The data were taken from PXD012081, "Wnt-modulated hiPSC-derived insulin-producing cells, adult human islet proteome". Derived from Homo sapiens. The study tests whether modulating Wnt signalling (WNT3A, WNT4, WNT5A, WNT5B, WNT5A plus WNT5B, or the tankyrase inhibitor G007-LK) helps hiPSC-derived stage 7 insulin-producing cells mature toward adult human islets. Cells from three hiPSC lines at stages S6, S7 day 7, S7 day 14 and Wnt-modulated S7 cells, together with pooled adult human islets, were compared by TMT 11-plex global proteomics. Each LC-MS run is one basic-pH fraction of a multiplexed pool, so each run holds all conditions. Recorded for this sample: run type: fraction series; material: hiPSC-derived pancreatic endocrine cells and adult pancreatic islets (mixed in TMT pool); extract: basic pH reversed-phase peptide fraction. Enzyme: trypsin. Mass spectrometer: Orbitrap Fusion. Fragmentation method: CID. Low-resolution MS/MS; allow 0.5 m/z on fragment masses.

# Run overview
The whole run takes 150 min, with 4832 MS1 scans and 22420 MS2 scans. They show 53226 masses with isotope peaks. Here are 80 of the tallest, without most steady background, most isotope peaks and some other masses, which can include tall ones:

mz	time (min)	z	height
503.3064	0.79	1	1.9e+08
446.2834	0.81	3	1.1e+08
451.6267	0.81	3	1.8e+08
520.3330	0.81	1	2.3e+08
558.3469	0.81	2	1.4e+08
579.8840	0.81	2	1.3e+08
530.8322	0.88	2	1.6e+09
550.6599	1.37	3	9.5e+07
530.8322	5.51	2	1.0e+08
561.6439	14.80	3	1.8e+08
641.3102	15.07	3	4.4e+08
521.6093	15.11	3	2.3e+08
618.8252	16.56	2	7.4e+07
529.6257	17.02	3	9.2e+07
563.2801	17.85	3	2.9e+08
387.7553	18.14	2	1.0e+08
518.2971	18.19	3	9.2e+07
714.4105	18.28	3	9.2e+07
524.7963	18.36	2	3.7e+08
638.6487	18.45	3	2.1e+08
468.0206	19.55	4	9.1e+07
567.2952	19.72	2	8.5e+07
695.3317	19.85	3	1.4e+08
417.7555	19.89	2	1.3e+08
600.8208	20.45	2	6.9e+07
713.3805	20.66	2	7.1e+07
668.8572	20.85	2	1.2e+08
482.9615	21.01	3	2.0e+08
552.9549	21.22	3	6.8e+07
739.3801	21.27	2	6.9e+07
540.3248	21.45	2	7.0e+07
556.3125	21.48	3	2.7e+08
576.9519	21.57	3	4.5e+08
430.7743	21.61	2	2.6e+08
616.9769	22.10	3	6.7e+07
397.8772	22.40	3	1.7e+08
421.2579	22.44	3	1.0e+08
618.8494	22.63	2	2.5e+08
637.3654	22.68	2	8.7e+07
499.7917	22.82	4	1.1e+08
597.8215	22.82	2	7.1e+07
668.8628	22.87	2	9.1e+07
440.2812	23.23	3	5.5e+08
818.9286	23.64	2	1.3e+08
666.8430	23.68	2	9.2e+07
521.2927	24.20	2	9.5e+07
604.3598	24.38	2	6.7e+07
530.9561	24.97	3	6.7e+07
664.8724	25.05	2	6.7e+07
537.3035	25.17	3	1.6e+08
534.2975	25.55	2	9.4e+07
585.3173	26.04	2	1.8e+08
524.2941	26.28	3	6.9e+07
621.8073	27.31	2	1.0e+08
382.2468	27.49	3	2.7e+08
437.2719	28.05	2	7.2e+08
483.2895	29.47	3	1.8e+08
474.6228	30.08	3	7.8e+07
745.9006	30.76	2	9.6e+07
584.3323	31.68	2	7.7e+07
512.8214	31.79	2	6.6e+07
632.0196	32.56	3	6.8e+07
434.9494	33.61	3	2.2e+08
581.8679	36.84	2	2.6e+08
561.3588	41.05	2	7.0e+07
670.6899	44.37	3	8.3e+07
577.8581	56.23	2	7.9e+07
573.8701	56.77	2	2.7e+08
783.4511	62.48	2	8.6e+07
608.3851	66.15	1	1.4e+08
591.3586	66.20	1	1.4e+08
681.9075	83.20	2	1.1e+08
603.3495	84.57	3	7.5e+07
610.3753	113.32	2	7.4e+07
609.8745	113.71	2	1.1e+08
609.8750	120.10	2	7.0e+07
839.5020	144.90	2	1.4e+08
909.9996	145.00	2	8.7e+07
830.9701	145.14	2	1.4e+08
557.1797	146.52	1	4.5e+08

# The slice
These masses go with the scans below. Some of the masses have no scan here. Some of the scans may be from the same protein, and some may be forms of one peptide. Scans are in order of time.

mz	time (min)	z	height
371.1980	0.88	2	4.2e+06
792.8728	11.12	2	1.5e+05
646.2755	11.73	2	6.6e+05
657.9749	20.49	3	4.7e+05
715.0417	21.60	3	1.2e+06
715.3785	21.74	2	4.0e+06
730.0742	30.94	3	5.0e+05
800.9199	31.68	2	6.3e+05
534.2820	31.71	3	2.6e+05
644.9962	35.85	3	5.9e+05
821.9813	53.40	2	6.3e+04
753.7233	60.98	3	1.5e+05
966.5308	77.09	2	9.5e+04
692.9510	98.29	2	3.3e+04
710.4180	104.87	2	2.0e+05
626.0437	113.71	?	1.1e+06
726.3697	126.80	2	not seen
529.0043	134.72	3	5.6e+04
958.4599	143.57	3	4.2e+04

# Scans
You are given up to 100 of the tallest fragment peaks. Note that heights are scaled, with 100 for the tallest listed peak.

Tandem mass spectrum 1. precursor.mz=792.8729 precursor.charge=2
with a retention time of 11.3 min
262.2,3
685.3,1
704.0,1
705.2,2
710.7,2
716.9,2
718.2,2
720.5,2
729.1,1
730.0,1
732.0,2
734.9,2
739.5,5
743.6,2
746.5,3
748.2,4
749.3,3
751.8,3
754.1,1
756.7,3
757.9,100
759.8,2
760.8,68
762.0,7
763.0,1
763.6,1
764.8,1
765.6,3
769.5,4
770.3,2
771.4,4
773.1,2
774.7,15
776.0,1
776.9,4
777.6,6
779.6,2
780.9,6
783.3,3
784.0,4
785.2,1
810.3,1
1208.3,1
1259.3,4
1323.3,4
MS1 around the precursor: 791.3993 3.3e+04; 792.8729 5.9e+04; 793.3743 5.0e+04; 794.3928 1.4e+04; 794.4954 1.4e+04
Likeliest peptide: (tmt)-M(ox)TGSNTEEIDSR
Estimated probability: 90%
Protein: Oxidation resistance protein 1 (OXR1, Q8N573)
What each peak is:
  262.2 y2+
  748.2 y6+
  784.0 precursor-H2O++
  1323.3 b10+

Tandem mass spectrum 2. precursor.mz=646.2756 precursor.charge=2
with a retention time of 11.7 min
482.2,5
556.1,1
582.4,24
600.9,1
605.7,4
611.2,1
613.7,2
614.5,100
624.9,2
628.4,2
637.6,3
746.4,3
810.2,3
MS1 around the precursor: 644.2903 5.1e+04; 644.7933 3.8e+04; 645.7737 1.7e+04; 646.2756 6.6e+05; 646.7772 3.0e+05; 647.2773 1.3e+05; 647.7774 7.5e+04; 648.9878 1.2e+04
Likeliest peptide: (tmt)-NM(ox)GM(ox)DFC(cam)R
Estimated probability: 60%
Could also be: something unlisted, probability 40%
Protein: Procollagen-lysine,2-oxoglutarate 5-dioxygenase 2 (PLOD2, O00469), if the peptide is right
What each peak is:
  482.2 y3+
  810.2 b5+

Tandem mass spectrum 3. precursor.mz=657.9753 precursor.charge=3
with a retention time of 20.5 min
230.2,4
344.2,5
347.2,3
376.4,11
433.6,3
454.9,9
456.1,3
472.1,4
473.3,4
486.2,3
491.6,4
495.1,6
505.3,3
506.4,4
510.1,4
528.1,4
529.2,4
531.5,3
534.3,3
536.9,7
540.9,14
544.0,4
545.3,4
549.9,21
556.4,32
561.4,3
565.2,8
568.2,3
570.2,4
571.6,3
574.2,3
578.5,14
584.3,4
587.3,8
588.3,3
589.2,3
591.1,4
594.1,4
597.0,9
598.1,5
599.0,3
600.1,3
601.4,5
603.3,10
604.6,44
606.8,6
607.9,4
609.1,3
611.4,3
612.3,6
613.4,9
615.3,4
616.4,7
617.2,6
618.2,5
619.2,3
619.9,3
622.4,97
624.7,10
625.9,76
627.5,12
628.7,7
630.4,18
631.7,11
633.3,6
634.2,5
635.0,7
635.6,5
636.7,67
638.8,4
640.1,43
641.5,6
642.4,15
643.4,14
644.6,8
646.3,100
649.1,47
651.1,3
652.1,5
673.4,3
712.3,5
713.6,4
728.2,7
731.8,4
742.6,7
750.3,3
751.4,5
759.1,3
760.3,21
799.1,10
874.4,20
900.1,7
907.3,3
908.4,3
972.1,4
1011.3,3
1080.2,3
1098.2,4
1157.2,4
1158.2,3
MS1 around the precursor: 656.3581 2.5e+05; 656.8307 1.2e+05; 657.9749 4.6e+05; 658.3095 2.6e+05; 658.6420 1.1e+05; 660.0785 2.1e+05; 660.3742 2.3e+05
Likeliest peptide: (tmt)-LESGGSNPTTSDSYGDR
Estimated probability: 90%
Protein: Protein phosphatase 1 regulatory subunit 12B (PPP1R12B, O60237)
What each peak is:
  472.1 b2+
  510.1 y4+
  549.9 y10++
  578.5 b10-H2O++
  587.3 b10++
  597.0 y5+
  598.1 y5+ M+1
  712.3 y6+
  760.3 b6+
  799.1 y7+
  874.4 b7+

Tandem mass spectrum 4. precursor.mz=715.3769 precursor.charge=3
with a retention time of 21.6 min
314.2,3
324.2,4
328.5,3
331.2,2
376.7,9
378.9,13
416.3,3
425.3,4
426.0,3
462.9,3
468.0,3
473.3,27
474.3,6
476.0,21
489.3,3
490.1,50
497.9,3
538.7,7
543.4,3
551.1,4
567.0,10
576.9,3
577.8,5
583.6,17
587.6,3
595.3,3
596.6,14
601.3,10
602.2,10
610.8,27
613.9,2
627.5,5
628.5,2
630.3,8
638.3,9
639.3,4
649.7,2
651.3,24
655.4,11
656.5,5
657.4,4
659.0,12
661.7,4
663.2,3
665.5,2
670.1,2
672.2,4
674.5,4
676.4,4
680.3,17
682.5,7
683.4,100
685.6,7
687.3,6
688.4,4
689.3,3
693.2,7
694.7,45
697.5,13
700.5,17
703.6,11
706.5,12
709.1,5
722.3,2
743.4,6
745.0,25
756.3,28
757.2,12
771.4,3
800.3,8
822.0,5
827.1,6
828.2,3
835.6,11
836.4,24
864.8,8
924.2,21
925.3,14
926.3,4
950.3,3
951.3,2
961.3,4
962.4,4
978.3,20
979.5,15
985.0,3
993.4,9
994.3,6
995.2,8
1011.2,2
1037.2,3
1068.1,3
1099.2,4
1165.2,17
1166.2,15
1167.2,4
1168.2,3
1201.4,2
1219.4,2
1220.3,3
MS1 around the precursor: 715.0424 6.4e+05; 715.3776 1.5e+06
Likeliest peptide: (tmt)-RTPAPPEPGSPAPGEGPSGR isolated at M+1
Estimated probability: 99%
Protein: TCF3 fusion partner (TFPT, P0C1Z6)
What each peak is:
  376.7 b5++
  490.1 b7++
  567.0 b9++ or b3-NH3+
  583.6 y13++
  601.3 b10-H2O++
  659.0 y7+
  694.7 b12++
  745.0 y16++
  756.3 y8+
  757.2 y8+ M+1
  835.6 b15++
  864.8 b16++
  924.2 y10+
  925.3 y10+ M+1
  978.3 b7+
  979.5 b7+ M+1
  1011.2 y11+
  1165.2 y13+
  1166.2 y13+ M+1
  1219.4 b10+

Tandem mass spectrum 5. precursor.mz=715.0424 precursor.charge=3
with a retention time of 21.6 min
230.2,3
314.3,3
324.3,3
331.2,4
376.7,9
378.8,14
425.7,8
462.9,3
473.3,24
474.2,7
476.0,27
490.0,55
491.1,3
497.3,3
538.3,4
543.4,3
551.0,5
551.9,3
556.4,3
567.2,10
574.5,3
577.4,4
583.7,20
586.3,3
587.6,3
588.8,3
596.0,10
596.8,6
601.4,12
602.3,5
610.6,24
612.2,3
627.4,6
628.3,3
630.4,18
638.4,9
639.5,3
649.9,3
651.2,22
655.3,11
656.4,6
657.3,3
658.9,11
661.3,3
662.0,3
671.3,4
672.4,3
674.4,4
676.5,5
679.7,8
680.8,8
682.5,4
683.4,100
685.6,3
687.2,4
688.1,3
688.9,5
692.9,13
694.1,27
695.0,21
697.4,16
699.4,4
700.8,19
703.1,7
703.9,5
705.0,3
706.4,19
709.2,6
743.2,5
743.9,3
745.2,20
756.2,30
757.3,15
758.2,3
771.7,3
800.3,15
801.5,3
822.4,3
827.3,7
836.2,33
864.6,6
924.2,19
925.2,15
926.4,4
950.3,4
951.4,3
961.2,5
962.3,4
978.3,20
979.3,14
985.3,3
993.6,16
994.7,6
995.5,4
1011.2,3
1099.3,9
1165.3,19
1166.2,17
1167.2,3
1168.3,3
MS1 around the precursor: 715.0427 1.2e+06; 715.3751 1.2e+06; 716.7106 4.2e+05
Likeliest peptide: (tmt)-RTPAPPEPGSPAPGEGPSGR
Estimated probability: 99%
Protein: TCF3 fusion partner (TFPT, P0C1Z6)
What each peak is:
  376.7 b5++
  490.0 b7++
  567.2 b3-NH3+ or b9++
  610.6 b10++
  655.3 b4+
  656.4 b4+ M+1
  658.9 b11++ or y7+
  694.1 b12++
  745.2 y16++
  756.2 y8+
  757.3 y8+ M+1
  836.2 b15++
  924.2 y10+
  978.3 b7+
  979.3 b7+ M+1
  1011.2 y11+
  1165.3 y13+
  1166.2 y13+ M+1

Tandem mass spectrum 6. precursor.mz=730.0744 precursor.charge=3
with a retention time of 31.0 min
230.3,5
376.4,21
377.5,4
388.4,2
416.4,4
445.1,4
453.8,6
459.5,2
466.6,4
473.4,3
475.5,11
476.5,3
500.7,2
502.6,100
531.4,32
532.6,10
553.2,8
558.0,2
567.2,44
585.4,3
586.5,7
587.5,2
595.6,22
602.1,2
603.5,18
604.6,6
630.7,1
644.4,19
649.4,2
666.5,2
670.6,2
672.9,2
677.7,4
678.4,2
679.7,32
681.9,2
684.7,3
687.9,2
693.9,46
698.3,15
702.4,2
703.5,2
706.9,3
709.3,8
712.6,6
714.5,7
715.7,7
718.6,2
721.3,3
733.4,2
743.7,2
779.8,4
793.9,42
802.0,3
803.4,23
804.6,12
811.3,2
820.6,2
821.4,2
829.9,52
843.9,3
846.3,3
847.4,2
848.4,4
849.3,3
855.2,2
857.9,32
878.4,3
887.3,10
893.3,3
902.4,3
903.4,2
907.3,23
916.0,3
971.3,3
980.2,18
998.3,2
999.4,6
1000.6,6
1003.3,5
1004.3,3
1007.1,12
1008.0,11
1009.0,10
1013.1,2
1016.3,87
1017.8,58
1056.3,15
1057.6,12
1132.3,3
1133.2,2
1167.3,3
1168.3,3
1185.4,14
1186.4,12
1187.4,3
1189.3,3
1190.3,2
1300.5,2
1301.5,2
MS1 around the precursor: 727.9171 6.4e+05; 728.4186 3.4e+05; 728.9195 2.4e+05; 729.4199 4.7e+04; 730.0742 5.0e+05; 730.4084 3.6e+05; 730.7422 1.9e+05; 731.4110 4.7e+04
Likeliest peptide: (tmt)-GEDK(tmt)DEGPVAEQVK(tmt)
Estimated probability: 99%
Protein: Ataxin-2-like protein (ATXN2L, Q8WWM7)
What each peak is:
  376.4 y1+
  377.5 y1+ M+1
  416.4 b2+
  475.5 y2+
  476.5 y2+ M+1
  502.6 b5++
  531.4 b3+
  567.2 b6++
  595.6 b7++
  603.5 y3+
  604.6 y3+ M+1
  714.5 y4-H2O+
  793.9 b11++
  803.4 y5+
  829.9 y11++
  857.9 b12++
  887.3 y12++
  902.4 y6+
  903.4 y6+ M+1
  907.3 b13++
  1185.4 y9+
  1186.4 y9+ M+1

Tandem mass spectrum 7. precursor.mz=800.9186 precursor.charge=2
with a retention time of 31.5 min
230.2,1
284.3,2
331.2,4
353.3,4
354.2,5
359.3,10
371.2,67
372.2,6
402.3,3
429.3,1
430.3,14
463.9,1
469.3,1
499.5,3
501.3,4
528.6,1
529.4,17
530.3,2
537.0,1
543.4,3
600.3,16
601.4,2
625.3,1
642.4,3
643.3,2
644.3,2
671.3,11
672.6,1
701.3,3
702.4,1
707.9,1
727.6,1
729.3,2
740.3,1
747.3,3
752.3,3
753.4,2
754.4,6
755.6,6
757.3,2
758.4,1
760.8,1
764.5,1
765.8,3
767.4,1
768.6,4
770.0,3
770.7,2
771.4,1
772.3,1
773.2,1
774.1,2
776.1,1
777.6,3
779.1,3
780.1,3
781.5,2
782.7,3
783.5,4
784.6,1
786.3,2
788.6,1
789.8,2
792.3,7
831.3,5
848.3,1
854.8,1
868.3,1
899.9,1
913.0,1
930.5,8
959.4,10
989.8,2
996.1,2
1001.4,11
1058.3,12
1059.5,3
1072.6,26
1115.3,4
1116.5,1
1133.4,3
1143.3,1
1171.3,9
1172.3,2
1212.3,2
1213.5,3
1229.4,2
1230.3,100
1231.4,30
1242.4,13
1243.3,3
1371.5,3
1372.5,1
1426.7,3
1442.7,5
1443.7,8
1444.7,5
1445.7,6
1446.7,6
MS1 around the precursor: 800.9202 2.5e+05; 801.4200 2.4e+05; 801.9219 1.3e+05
Likeliest peptide: (tmt)-EAVAAC(cam)QVGDPVR
Estimated probability: 99%
Protein: Trafficking protein particle complex subunit 9 (TRAPPC9, Q96Q05)
What each peak is:
  331.2 a1+
  353.3 y3-H2O+
  354.2 y3-NH3+
  359.3 b1+
  371.2 y3+
  372.2 y3+ M+1
  402.3 a2+
  430.3 b2+
  529.4 b3+
  530.3 b3+ M+1
  543.4 y5+
  600.3 b4+
  601.4 b4+ M+1
  642.4 y6+
  671.3 b5+
  752.3 y7-H2O+
  831.3 b6+
  930.5 y8+
  959.4 b7+
  1001.4 y9+
  1058.3 b8+
  1072.6 y10+
  1171.3 y11+
  1172.3 y11+ M+1
  1213.5 b10-NH3+
  1230.3 b10+
  1231.4 b10+ M+1
  1242.4 y12+
  1243.3 y12+ M+1
  1426.7 b12+

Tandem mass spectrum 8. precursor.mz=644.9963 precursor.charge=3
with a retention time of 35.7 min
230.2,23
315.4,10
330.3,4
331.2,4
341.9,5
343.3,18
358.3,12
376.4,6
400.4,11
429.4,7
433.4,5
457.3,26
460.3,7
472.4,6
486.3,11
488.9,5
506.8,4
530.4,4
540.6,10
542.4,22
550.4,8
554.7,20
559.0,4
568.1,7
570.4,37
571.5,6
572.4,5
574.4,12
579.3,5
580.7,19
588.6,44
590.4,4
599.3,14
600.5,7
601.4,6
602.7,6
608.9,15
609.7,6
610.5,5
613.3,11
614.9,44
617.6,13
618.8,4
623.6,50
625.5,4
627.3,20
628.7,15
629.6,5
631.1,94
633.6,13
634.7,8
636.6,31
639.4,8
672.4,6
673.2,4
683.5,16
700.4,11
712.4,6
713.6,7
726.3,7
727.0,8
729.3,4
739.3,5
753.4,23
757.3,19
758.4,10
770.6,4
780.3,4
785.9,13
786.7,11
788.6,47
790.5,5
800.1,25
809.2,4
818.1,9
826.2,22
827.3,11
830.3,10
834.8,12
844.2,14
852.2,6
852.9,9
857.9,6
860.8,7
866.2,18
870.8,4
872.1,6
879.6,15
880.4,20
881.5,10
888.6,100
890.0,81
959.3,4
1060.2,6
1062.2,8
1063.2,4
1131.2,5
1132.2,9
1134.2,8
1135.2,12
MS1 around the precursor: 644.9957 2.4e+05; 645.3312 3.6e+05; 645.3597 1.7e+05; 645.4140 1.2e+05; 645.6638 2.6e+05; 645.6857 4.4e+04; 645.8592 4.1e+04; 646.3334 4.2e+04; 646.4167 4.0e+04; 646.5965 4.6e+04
Likeliest peptide: (tmt)-QAGLTGPPRPC(cam)SFC(cam)R
Estimated probability: 99%
Protein: Zinc finger MYM-type protein 3 (ZMYM3, Q14202)
What each peak is:
  330.3 a1+
  358.3 b1+
  429.4 b2+
  486.3 b3+
  540.6 y8++
  554.7 b9++
  588.6 y9++
  599.3 b4+
  600.5 b4+ M+1
  617.6 y10++
  639.4 precursor-H2O+++
  700.4 b5+
  729.3 y5+
  757.3 b6+
  758.4 b6+ M+1
  788.6 y14++
  800.1 b13++
  826.2 y6+
  827.3 y6+ M+1
  880.4 b14++

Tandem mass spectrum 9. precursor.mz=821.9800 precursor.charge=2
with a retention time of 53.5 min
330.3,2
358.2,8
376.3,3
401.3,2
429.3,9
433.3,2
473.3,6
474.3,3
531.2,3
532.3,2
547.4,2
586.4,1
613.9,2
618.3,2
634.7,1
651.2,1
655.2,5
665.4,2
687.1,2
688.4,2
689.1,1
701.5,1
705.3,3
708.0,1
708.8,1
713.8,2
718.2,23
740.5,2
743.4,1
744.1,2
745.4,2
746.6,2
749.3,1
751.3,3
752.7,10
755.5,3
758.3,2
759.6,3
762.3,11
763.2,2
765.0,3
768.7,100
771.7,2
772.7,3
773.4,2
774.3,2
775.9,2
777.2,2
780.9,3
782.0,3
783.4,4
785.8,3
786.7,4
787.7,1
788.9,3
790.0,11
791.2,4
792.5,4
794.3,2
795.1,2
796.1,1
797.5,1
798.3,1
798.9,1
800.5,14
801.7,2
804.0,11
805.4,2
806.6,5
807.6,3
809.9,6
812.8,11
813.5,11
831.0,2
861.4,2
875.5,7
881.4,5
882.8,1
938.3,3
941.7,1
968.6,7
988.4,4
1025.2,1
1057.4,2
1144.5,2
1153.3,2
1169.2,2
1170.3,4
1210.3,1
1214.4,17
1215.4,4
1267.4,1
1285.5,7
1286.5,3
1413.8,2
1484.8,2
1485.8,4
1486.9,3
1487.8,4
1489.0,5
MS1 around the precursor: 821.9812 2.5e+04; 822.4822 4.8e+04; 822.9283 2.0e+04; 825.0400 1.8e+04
Likeliest peptide: (tmt)-QAPEILGSANGK(tmt)
Estimated probability: 99%
Protein: Histone-lysine N-methyltransferase NSD2 (NSD2, O96028)
What each peak is:
  376.3 y1+
  429.3 b2+
  433.3 y2+
  547.4 y3+
  655.2 b4+
  705.3 y5+
  740.5 a5+
  751.3 b5-NH3+
  762.3 y6+
  763.2 y6+ M+1
  768.7 b5+
  812.8 precursor-H2O++
  875.5 y7+
  881.4 b6+
  938.3 b7+
  988.4 y8+
  1214.4 y10+
  1215.4 y10+ M+1
  1285.5 y11+
  1286.5 y11+ M+1

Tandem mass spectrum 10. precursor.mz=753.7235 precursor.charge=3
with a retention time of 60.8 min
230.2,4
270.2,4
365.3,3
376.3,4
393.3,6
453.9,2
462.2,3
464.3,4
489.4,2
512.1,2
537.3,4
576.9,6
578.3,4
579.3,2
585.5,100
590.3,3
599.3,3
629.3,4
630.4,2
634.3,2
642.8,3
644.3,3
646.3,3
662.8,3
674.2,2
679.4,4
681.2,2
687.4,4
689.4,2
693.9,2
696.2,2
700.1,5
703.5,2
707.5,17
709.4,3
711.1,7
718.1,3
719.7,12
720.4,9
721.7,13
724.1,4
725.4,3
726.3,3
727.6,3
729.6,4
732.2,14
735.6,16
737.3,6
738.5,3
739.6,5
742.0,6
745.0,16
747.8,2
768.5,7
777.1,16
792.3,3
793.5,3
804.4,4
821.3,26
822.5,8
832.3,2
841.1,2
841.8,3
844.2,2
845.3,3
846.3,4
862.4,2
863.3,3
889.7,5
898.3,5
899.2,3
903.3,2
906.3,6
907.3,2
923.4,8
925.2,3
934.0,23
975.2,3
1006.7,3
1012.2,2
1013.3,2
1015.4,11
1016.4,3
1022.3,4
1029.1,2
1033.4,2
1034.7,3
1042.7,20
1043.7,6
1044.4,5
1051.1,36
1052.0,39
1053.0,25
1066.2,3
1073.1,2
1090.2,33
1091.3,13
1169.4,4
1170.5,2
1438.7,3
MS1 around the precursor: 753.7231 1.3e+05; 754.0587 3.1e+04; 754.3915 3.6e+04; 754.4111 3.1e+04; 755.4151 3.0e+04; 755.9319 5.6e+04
Likeliest peptide: (tmt)-YANENPGDFVNYNK(tmt)R
Estimated probability: 99%
Protein: Inactive phospholipase C-like protein 2 (PLCL2, Q9UPR0)
What each peak is:
  464.3 b2+
  578.3 b3+
  579.3 b3+ M+1
  585.5 y7++
  642.8 y8++
  646.3 y3+
  707.5 b4+
  719.7 y10++
  777.1 y11++
  821.3 b5+
  923.4 y5+
  934.0 y14++
  1042.7 b14++
  1090.2 b8+
  1091.3 b8+ M+1
  1438.7 y10+

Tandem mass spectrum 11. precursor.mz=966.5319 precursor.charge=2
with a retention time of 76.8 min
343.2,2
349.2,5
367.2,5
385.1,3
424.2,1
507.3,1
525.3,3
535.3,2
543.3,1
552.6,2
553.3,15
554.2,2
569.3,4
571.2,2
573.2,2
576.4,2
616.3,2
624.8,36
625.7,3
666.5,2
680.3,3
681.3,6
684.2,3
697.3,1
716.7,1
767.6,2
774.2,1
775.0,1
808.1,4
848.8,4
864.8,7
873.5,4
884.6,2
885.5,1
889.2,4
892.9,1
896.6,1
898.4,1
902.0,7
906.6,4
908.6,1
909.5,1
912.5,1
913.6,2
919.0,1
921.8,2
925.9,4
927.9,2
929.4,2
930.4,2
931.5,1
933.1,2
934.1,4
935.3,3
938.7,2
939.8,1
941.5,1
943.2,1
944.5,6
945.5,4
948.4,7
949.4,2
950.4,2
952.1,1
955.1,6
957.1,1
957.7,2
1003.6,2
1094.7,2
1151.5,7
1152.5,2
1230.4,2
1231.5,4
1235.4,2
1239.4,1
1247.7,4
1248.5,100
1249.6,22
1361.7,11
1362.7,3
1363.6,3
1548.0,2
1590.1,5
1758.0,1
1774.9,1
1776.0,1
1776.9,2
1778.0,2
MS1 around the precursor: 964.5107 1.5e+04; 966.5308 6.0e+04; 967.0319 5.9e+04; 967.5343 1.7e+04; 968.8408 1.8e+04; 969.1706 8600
Likeliest peptide: (ac)-SGPTWLPPK(tmt)QPEPAR
Estimated probability: 99%
Protein: Thyroid receptor-interacting protein 6 (TRIP6, Q15654)
What each peak is:
  343.2 y3+
  367.2 b4-H2O+
  385.1 b4+
  553.3 b5-H2O+
  554.2 b5-H2O+ M+1
  569.3 y5+
  571.2 b5+
  624.8 y9++
  680.3 y6-NH3+
  681.3 y10++
  684.2 b6+
  873.5 y13++
  902.0 y14++
  1151.5 y8+
  1152.5 y8+ M+1
  1231.5 y9-NH3+
  1248.5 y9+
  1249.6 y9+ M+1
  1361.7 y10+
  1362.7 y10+ M+1
  1363.6 b10+

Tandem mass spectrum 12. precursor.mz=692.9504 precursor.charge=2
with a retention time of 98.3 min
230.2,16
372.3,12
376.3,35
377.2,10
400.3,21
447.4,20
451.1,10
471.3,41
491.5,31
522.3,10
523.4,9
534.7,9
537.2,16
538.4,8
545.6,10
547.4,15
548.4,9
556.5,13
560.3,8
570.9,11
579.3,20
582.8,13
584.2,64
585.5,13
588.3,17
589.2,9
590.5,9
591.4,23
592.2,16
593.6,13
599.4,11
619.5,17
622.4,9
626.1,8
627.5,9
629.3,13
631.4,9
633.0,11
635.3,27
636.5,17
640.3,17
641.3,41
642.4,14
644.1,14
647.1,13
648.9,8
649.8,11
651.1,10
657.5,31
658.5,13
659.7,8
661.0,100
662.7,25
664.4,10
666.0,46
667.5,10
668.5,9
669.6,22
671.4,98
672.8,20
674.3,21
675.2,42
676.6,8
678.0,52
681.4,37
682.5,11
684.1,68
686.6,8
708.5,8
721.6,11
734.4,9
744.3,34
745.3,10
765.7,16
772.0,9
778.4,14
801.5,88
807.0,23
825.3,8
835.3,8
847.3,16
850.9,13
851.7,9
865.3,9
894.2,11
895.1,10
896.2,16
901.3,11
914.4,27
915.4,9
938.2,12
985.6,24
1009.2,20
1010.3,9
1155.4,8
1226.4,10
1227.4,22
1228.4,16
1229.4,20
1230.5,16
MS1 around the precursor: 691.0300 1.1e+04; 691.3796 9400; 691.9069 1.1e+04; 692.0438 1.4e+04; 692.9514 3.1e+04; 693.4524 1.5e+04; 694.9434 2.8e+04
Likeliest peptide: (tmt)-GLALGPSLAK(tmt)
Estimated probability: 99%
Protein: Zinc finger protein 408 (ZNF408, Q9H9D4)
What each peak is:
  372.3 a2+
  376.3 y1+
  377.2 y1+ M+1
  400.3 b2+
  447.4 y2+
  471.3 b3+
  560.3 y3+
  584.2 b4+
  641.3 b5+
  642.4 b5+ M+1
  684.1 precursor-H2O++
  744.3 y5+
  745.3 y5+ M+1
  801.5 y6+
  914.4 y7+
  915.4 y7+ M+1
  985.6 y8+

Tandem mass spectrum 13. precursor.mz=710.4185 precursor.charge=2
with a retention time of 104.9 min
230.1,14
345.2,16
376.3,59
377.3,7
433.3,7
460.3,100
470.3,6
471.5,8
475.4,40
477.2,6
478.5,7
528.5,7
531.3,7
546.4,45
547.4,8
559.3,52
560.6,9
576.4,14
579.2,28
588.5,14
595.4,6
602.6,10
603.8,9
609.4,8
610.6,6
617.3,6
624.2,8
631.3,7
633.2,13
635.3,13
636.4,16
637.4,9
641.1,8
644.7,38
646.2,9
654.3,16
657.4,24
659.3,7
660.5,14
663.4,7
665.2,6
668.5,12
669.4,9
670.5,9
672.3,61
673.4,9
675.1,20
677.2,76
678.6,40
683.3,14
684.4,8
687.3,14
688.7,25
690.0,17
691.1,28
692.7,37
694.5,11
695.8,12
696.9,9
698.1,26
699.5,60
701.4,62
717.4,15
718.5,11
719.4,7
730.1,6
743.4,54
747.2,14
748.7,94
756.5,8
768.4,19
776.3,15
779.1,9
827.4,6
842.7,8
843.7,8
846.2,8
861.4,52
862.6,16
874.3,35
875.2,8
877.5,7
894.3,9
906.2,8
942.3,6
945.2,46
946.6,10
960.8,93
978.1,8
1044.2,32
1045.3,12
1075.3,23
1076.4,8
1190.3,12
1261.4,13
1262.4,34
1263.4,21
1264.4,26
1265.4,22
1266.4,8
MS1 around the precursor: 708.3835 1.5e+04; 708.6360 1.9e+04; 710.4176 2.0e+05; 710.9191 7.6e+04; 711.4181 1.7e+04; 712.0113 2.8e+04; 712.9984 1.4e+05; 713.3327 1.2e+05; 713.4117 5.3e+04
Likeliest peptide: (tmt)-DDVLAMAVK(tmt)
Estimated probability: 99%
Protein: Zinc finger MYM-type protein 3 (ZMYM3, Q14202)
What each peak is:
  345.2 b1+
  376.3 y1+
  377.3 y1+ M+1
  460.3 b2+
  475.4 y2+
  528.5 y3-H2O+
  531.3 a3+
  546.4 y3+
  547.4 y3+ M+1
  559.3 b3+
  654.3 b4-H2O+
  672.3 b4+
  673.4 b4+ M+1
  677.2 y4+
  701.4 precursor-H2O++
  743.4 b5+
  748.7 y5+
  861.4 y6+
  874.3 b6+
  875.2 b6+ M+1
  945.2 b7+
  960.8 y7+

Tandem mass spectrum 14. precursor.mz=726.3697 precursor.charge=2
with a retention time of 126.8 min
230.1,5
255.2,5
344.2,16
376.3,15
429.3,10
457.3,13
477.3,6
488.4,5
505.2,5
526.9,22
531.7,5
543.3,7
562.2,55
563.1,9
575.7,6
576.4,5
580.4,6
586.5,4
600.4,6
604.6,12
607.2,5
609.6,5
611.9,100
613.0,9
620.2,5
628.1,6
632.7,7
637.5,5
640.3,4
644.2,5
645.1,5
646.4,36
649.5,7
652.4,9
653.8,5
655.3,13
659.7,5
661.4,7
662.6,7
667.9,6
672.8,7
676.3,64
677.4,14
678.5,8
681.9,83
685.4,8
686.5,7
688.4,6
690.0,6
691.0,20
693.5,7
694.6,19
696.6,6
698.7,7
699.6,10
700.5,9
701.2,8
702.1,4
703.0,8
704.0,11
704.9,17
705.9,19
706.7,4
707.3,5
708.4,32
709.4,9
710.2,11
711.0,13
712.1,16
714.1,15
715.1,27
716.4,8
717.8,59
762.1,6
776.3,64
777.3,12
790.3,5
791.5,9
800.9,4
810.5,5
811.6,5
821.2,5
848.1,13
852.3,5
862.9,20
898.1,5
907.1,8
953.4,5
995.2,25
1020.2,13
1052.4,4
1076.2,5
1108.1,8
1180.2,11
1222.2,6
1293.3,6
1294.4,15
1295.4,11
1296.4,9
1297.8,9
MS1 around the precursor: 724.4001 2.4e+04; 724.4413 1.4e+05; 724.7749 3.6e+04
Likeliest peptide: (tmt)-NIFGDMLC(cam)PR
Estimated probability: 99%
Protein: PI-PLC X domain-containing protein 1 (PLCXD1, Q9NUJ7)
What each peak is:
  344.2 b1+
  429.3 a2+
  457.3 b2+
  644.2 b4-NH3+
  661.4 b4+
  676.3 y5+
  677.4 y5+ M+1
  776.3 b5+
  777.3 b5+ M+1
  848.1 y7+
  995.2 y8+
  1020.2 b7+
  1108.1 y9+
  1180.2 b8+

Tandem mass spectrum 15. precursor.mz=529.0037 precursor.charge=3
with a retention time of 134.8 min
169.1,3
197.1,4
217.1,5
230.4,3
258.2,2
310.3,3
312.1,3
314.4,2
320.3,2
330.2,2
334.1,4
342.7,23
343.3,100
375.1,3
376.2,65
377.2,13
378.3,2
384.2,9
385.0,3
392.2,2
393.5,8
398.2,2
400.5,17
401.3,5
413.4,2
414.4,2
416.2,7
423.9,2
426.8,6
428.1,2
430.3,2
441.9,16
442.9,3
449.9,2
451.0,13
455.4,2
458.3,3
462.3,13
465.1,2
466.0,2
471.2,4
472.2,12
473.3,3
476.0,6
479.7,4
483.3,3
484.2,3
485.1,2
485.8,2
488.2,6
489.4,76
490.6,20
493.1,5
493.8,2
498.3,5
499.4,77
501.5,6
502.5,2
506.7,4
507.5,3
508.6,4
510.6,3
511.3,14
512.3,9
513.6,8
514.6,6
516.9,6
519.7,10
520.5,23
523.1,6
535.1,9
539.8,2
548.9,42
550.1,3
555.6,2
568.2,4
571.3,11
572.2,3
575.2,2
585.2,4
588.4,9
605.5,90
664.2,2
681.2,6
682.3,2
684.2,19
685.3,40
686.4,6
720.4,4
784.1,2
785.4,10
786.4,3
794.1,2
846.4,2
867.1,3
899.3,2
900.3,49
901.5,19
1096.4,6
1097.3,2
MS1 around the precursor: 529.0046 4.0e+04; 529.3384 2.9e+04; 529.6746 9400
Likeliest peptide: (tmt)-ELVITDPVIK(tmt)
Estimated probability: 99%
Protein: Arginine-glutamic acid dipeptide repeats protein (RERE, Q9P2R6)
What each peak is:
  342.7 b4++
  343.3 y4++
  376.2 y1+
  377.2 y1+ M+1
  384.2 b5-H2O++
  393.5 b5++
  400.5 y5++
  441.9 b6-H2O++
  451.0 b6++ or y6++
  472.2 b2+
  473.3 b2+ M+1
  489.4 y2+
  499.4 b7++
  548.9 b8++
  571.3 b3+
  572.2 b3+ M+1
  588.4 y3+
  605.5 b9++
  684.2 b4+
  685.3 y4+
  686.4 y4+ M+1
  785.4 b5+
  786.4 b5+ M+1

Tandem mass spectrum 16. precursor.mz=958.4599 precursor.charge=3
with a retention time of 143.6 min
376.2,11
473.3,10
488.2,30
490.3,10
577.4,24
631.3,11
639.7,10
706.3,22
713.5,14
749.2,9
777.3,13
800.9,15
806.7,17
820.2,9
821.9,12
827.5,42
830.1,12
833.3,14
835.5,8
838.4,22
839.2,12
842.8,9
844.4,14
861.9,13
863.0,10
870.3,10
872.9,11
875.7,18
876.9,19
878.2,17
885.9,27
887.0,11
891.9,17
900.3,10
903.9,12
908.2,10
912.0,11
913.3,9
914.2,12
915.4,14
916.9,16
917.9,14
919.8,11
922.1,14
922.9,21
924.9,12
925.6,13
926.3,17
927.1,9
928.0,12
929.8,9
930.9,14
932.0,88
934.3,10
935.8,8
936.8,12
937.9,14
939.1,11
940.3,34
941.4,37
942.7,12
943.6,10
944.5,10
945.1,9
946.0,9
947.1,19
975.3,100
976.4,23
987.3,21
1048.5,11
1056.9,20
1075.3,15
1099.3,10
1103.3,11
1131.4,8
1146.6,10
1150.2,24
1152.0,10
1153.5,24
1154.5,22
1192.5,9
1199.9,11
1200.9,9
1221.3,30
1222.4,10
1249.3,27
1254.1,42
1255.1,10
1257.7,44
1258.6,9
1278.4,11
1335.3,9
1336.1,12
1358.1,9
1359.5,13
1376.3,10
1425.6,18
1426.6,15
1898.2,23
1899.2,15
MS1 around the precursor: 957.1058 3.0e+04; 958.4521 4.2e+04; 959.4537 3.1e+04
Likeliest peptide: (tmt)-FYFNGEYAGFDETQPTAESGGK(tmt)
Estimated probability: 99%
Protein: Phosphoserine phosphatase (PSPH, P78330)
What each peak is:
  376.2 y1+
  488.2 y8++
  490.3 y3+
  577.4 y4+
  706.3 y5+
  777.3 y6+
  835.5 b12++
  876.9 b13-H2O++
  878.2 y7+
  885.9 b13++
  941.4 b14-H2O++ or b14-NH3++
  975.3 y8+
  976.4 y8+ M+1
  987.3 b6+
  1103.3 y9+
  1150.2 b7+
  1192.5 b19++
  1221.3 b8+ or b20++
  1249.3 y21++ or b21++
  1278.4 b9+
  1425.6 b10+
  1426.6 b10+ M+1

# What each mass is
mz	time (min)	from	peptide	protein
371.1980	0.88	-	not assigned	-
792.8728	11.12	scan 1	(tmt)-M(ox)TGSNTEEIDSR	OXR1
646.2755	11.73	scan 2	(tmt)-NM(ox)GM(ox)DFC(cam)R (uncertain)	PLOD2, if the peptide is right
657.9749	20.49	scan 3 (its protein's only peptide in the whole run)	(tmt)-LESGGSNPTTSDSYGDR	PPP1R12B (rests on one peptide)
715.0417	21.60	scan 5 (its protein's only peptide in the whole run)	(tmt)-RTPAPPEPGSPAPGEGPSGR	TFPT (rests on one peptide)
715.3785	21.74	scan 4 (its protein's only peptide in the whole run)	(tmt)-RTPAPPEPGSPAPGEGPSGR isolated at M+1	TFPT (rests on one peptide)
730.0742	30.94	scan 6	(tmt)-GEDK(tmt)DEGPVAEQVK(tmt)	ATXN2L
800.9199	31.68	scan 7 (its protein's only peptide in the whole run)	(tmt)-EAVAAC(cam)QVGDPVR	TRAPPC9 (rests on one peptide)
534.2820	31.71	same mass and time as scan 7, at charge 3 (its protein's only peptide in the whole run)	(tmt)-EAVAAC(cam)QVGDPVR	TRAPPC9 (rests on one peptide)
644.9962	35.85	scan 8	(tmt)-QAGLTGPPRPC(cam)SFC(cam)R	ZMYM3
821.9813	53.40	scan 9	(tmt)-QAPEILGSANGK(tmt)	NSD2
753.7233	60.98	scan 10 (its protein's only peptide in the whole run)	(tmt)-YANENPGDFVNYNK(tmt)R	PLCL2 (rests on one peptide)
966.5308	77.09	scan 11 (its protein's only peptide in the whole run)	(ac)-SGPTWLPPK(tmt)QPEPAR	TRIP6 (rests on one peptide)
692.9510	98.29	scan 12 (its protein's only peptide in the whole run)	(tmt)-GLALGPSLAK(tmt)	ZNF408 (rests on one peptide)
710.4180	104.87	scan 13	(tmt)-DDVLAMAVK(tmt)	ZMYM3
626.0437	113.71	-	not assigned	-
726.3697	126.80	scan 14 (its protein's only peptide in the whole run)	(tmt)-NIFGDMLC(cam)PR	PLCXD1 (rests on one peptide)
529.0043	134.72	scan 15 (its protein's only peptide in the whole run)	(tmt)-ELVITDPVIK(tmt)	RERE (rests on one peptide)
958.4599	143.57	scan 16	(tmt)-FYFNGEYAGFDETQPTAESGGK(tmt)	PSPH

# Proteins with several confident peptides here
- Scans 8 and 13: 2 peptides of Zinc finger MYM-type protein 3 (ZMYM3, Q14202). These scans cover residues 536-550 and 976-984 of its 1370 residues.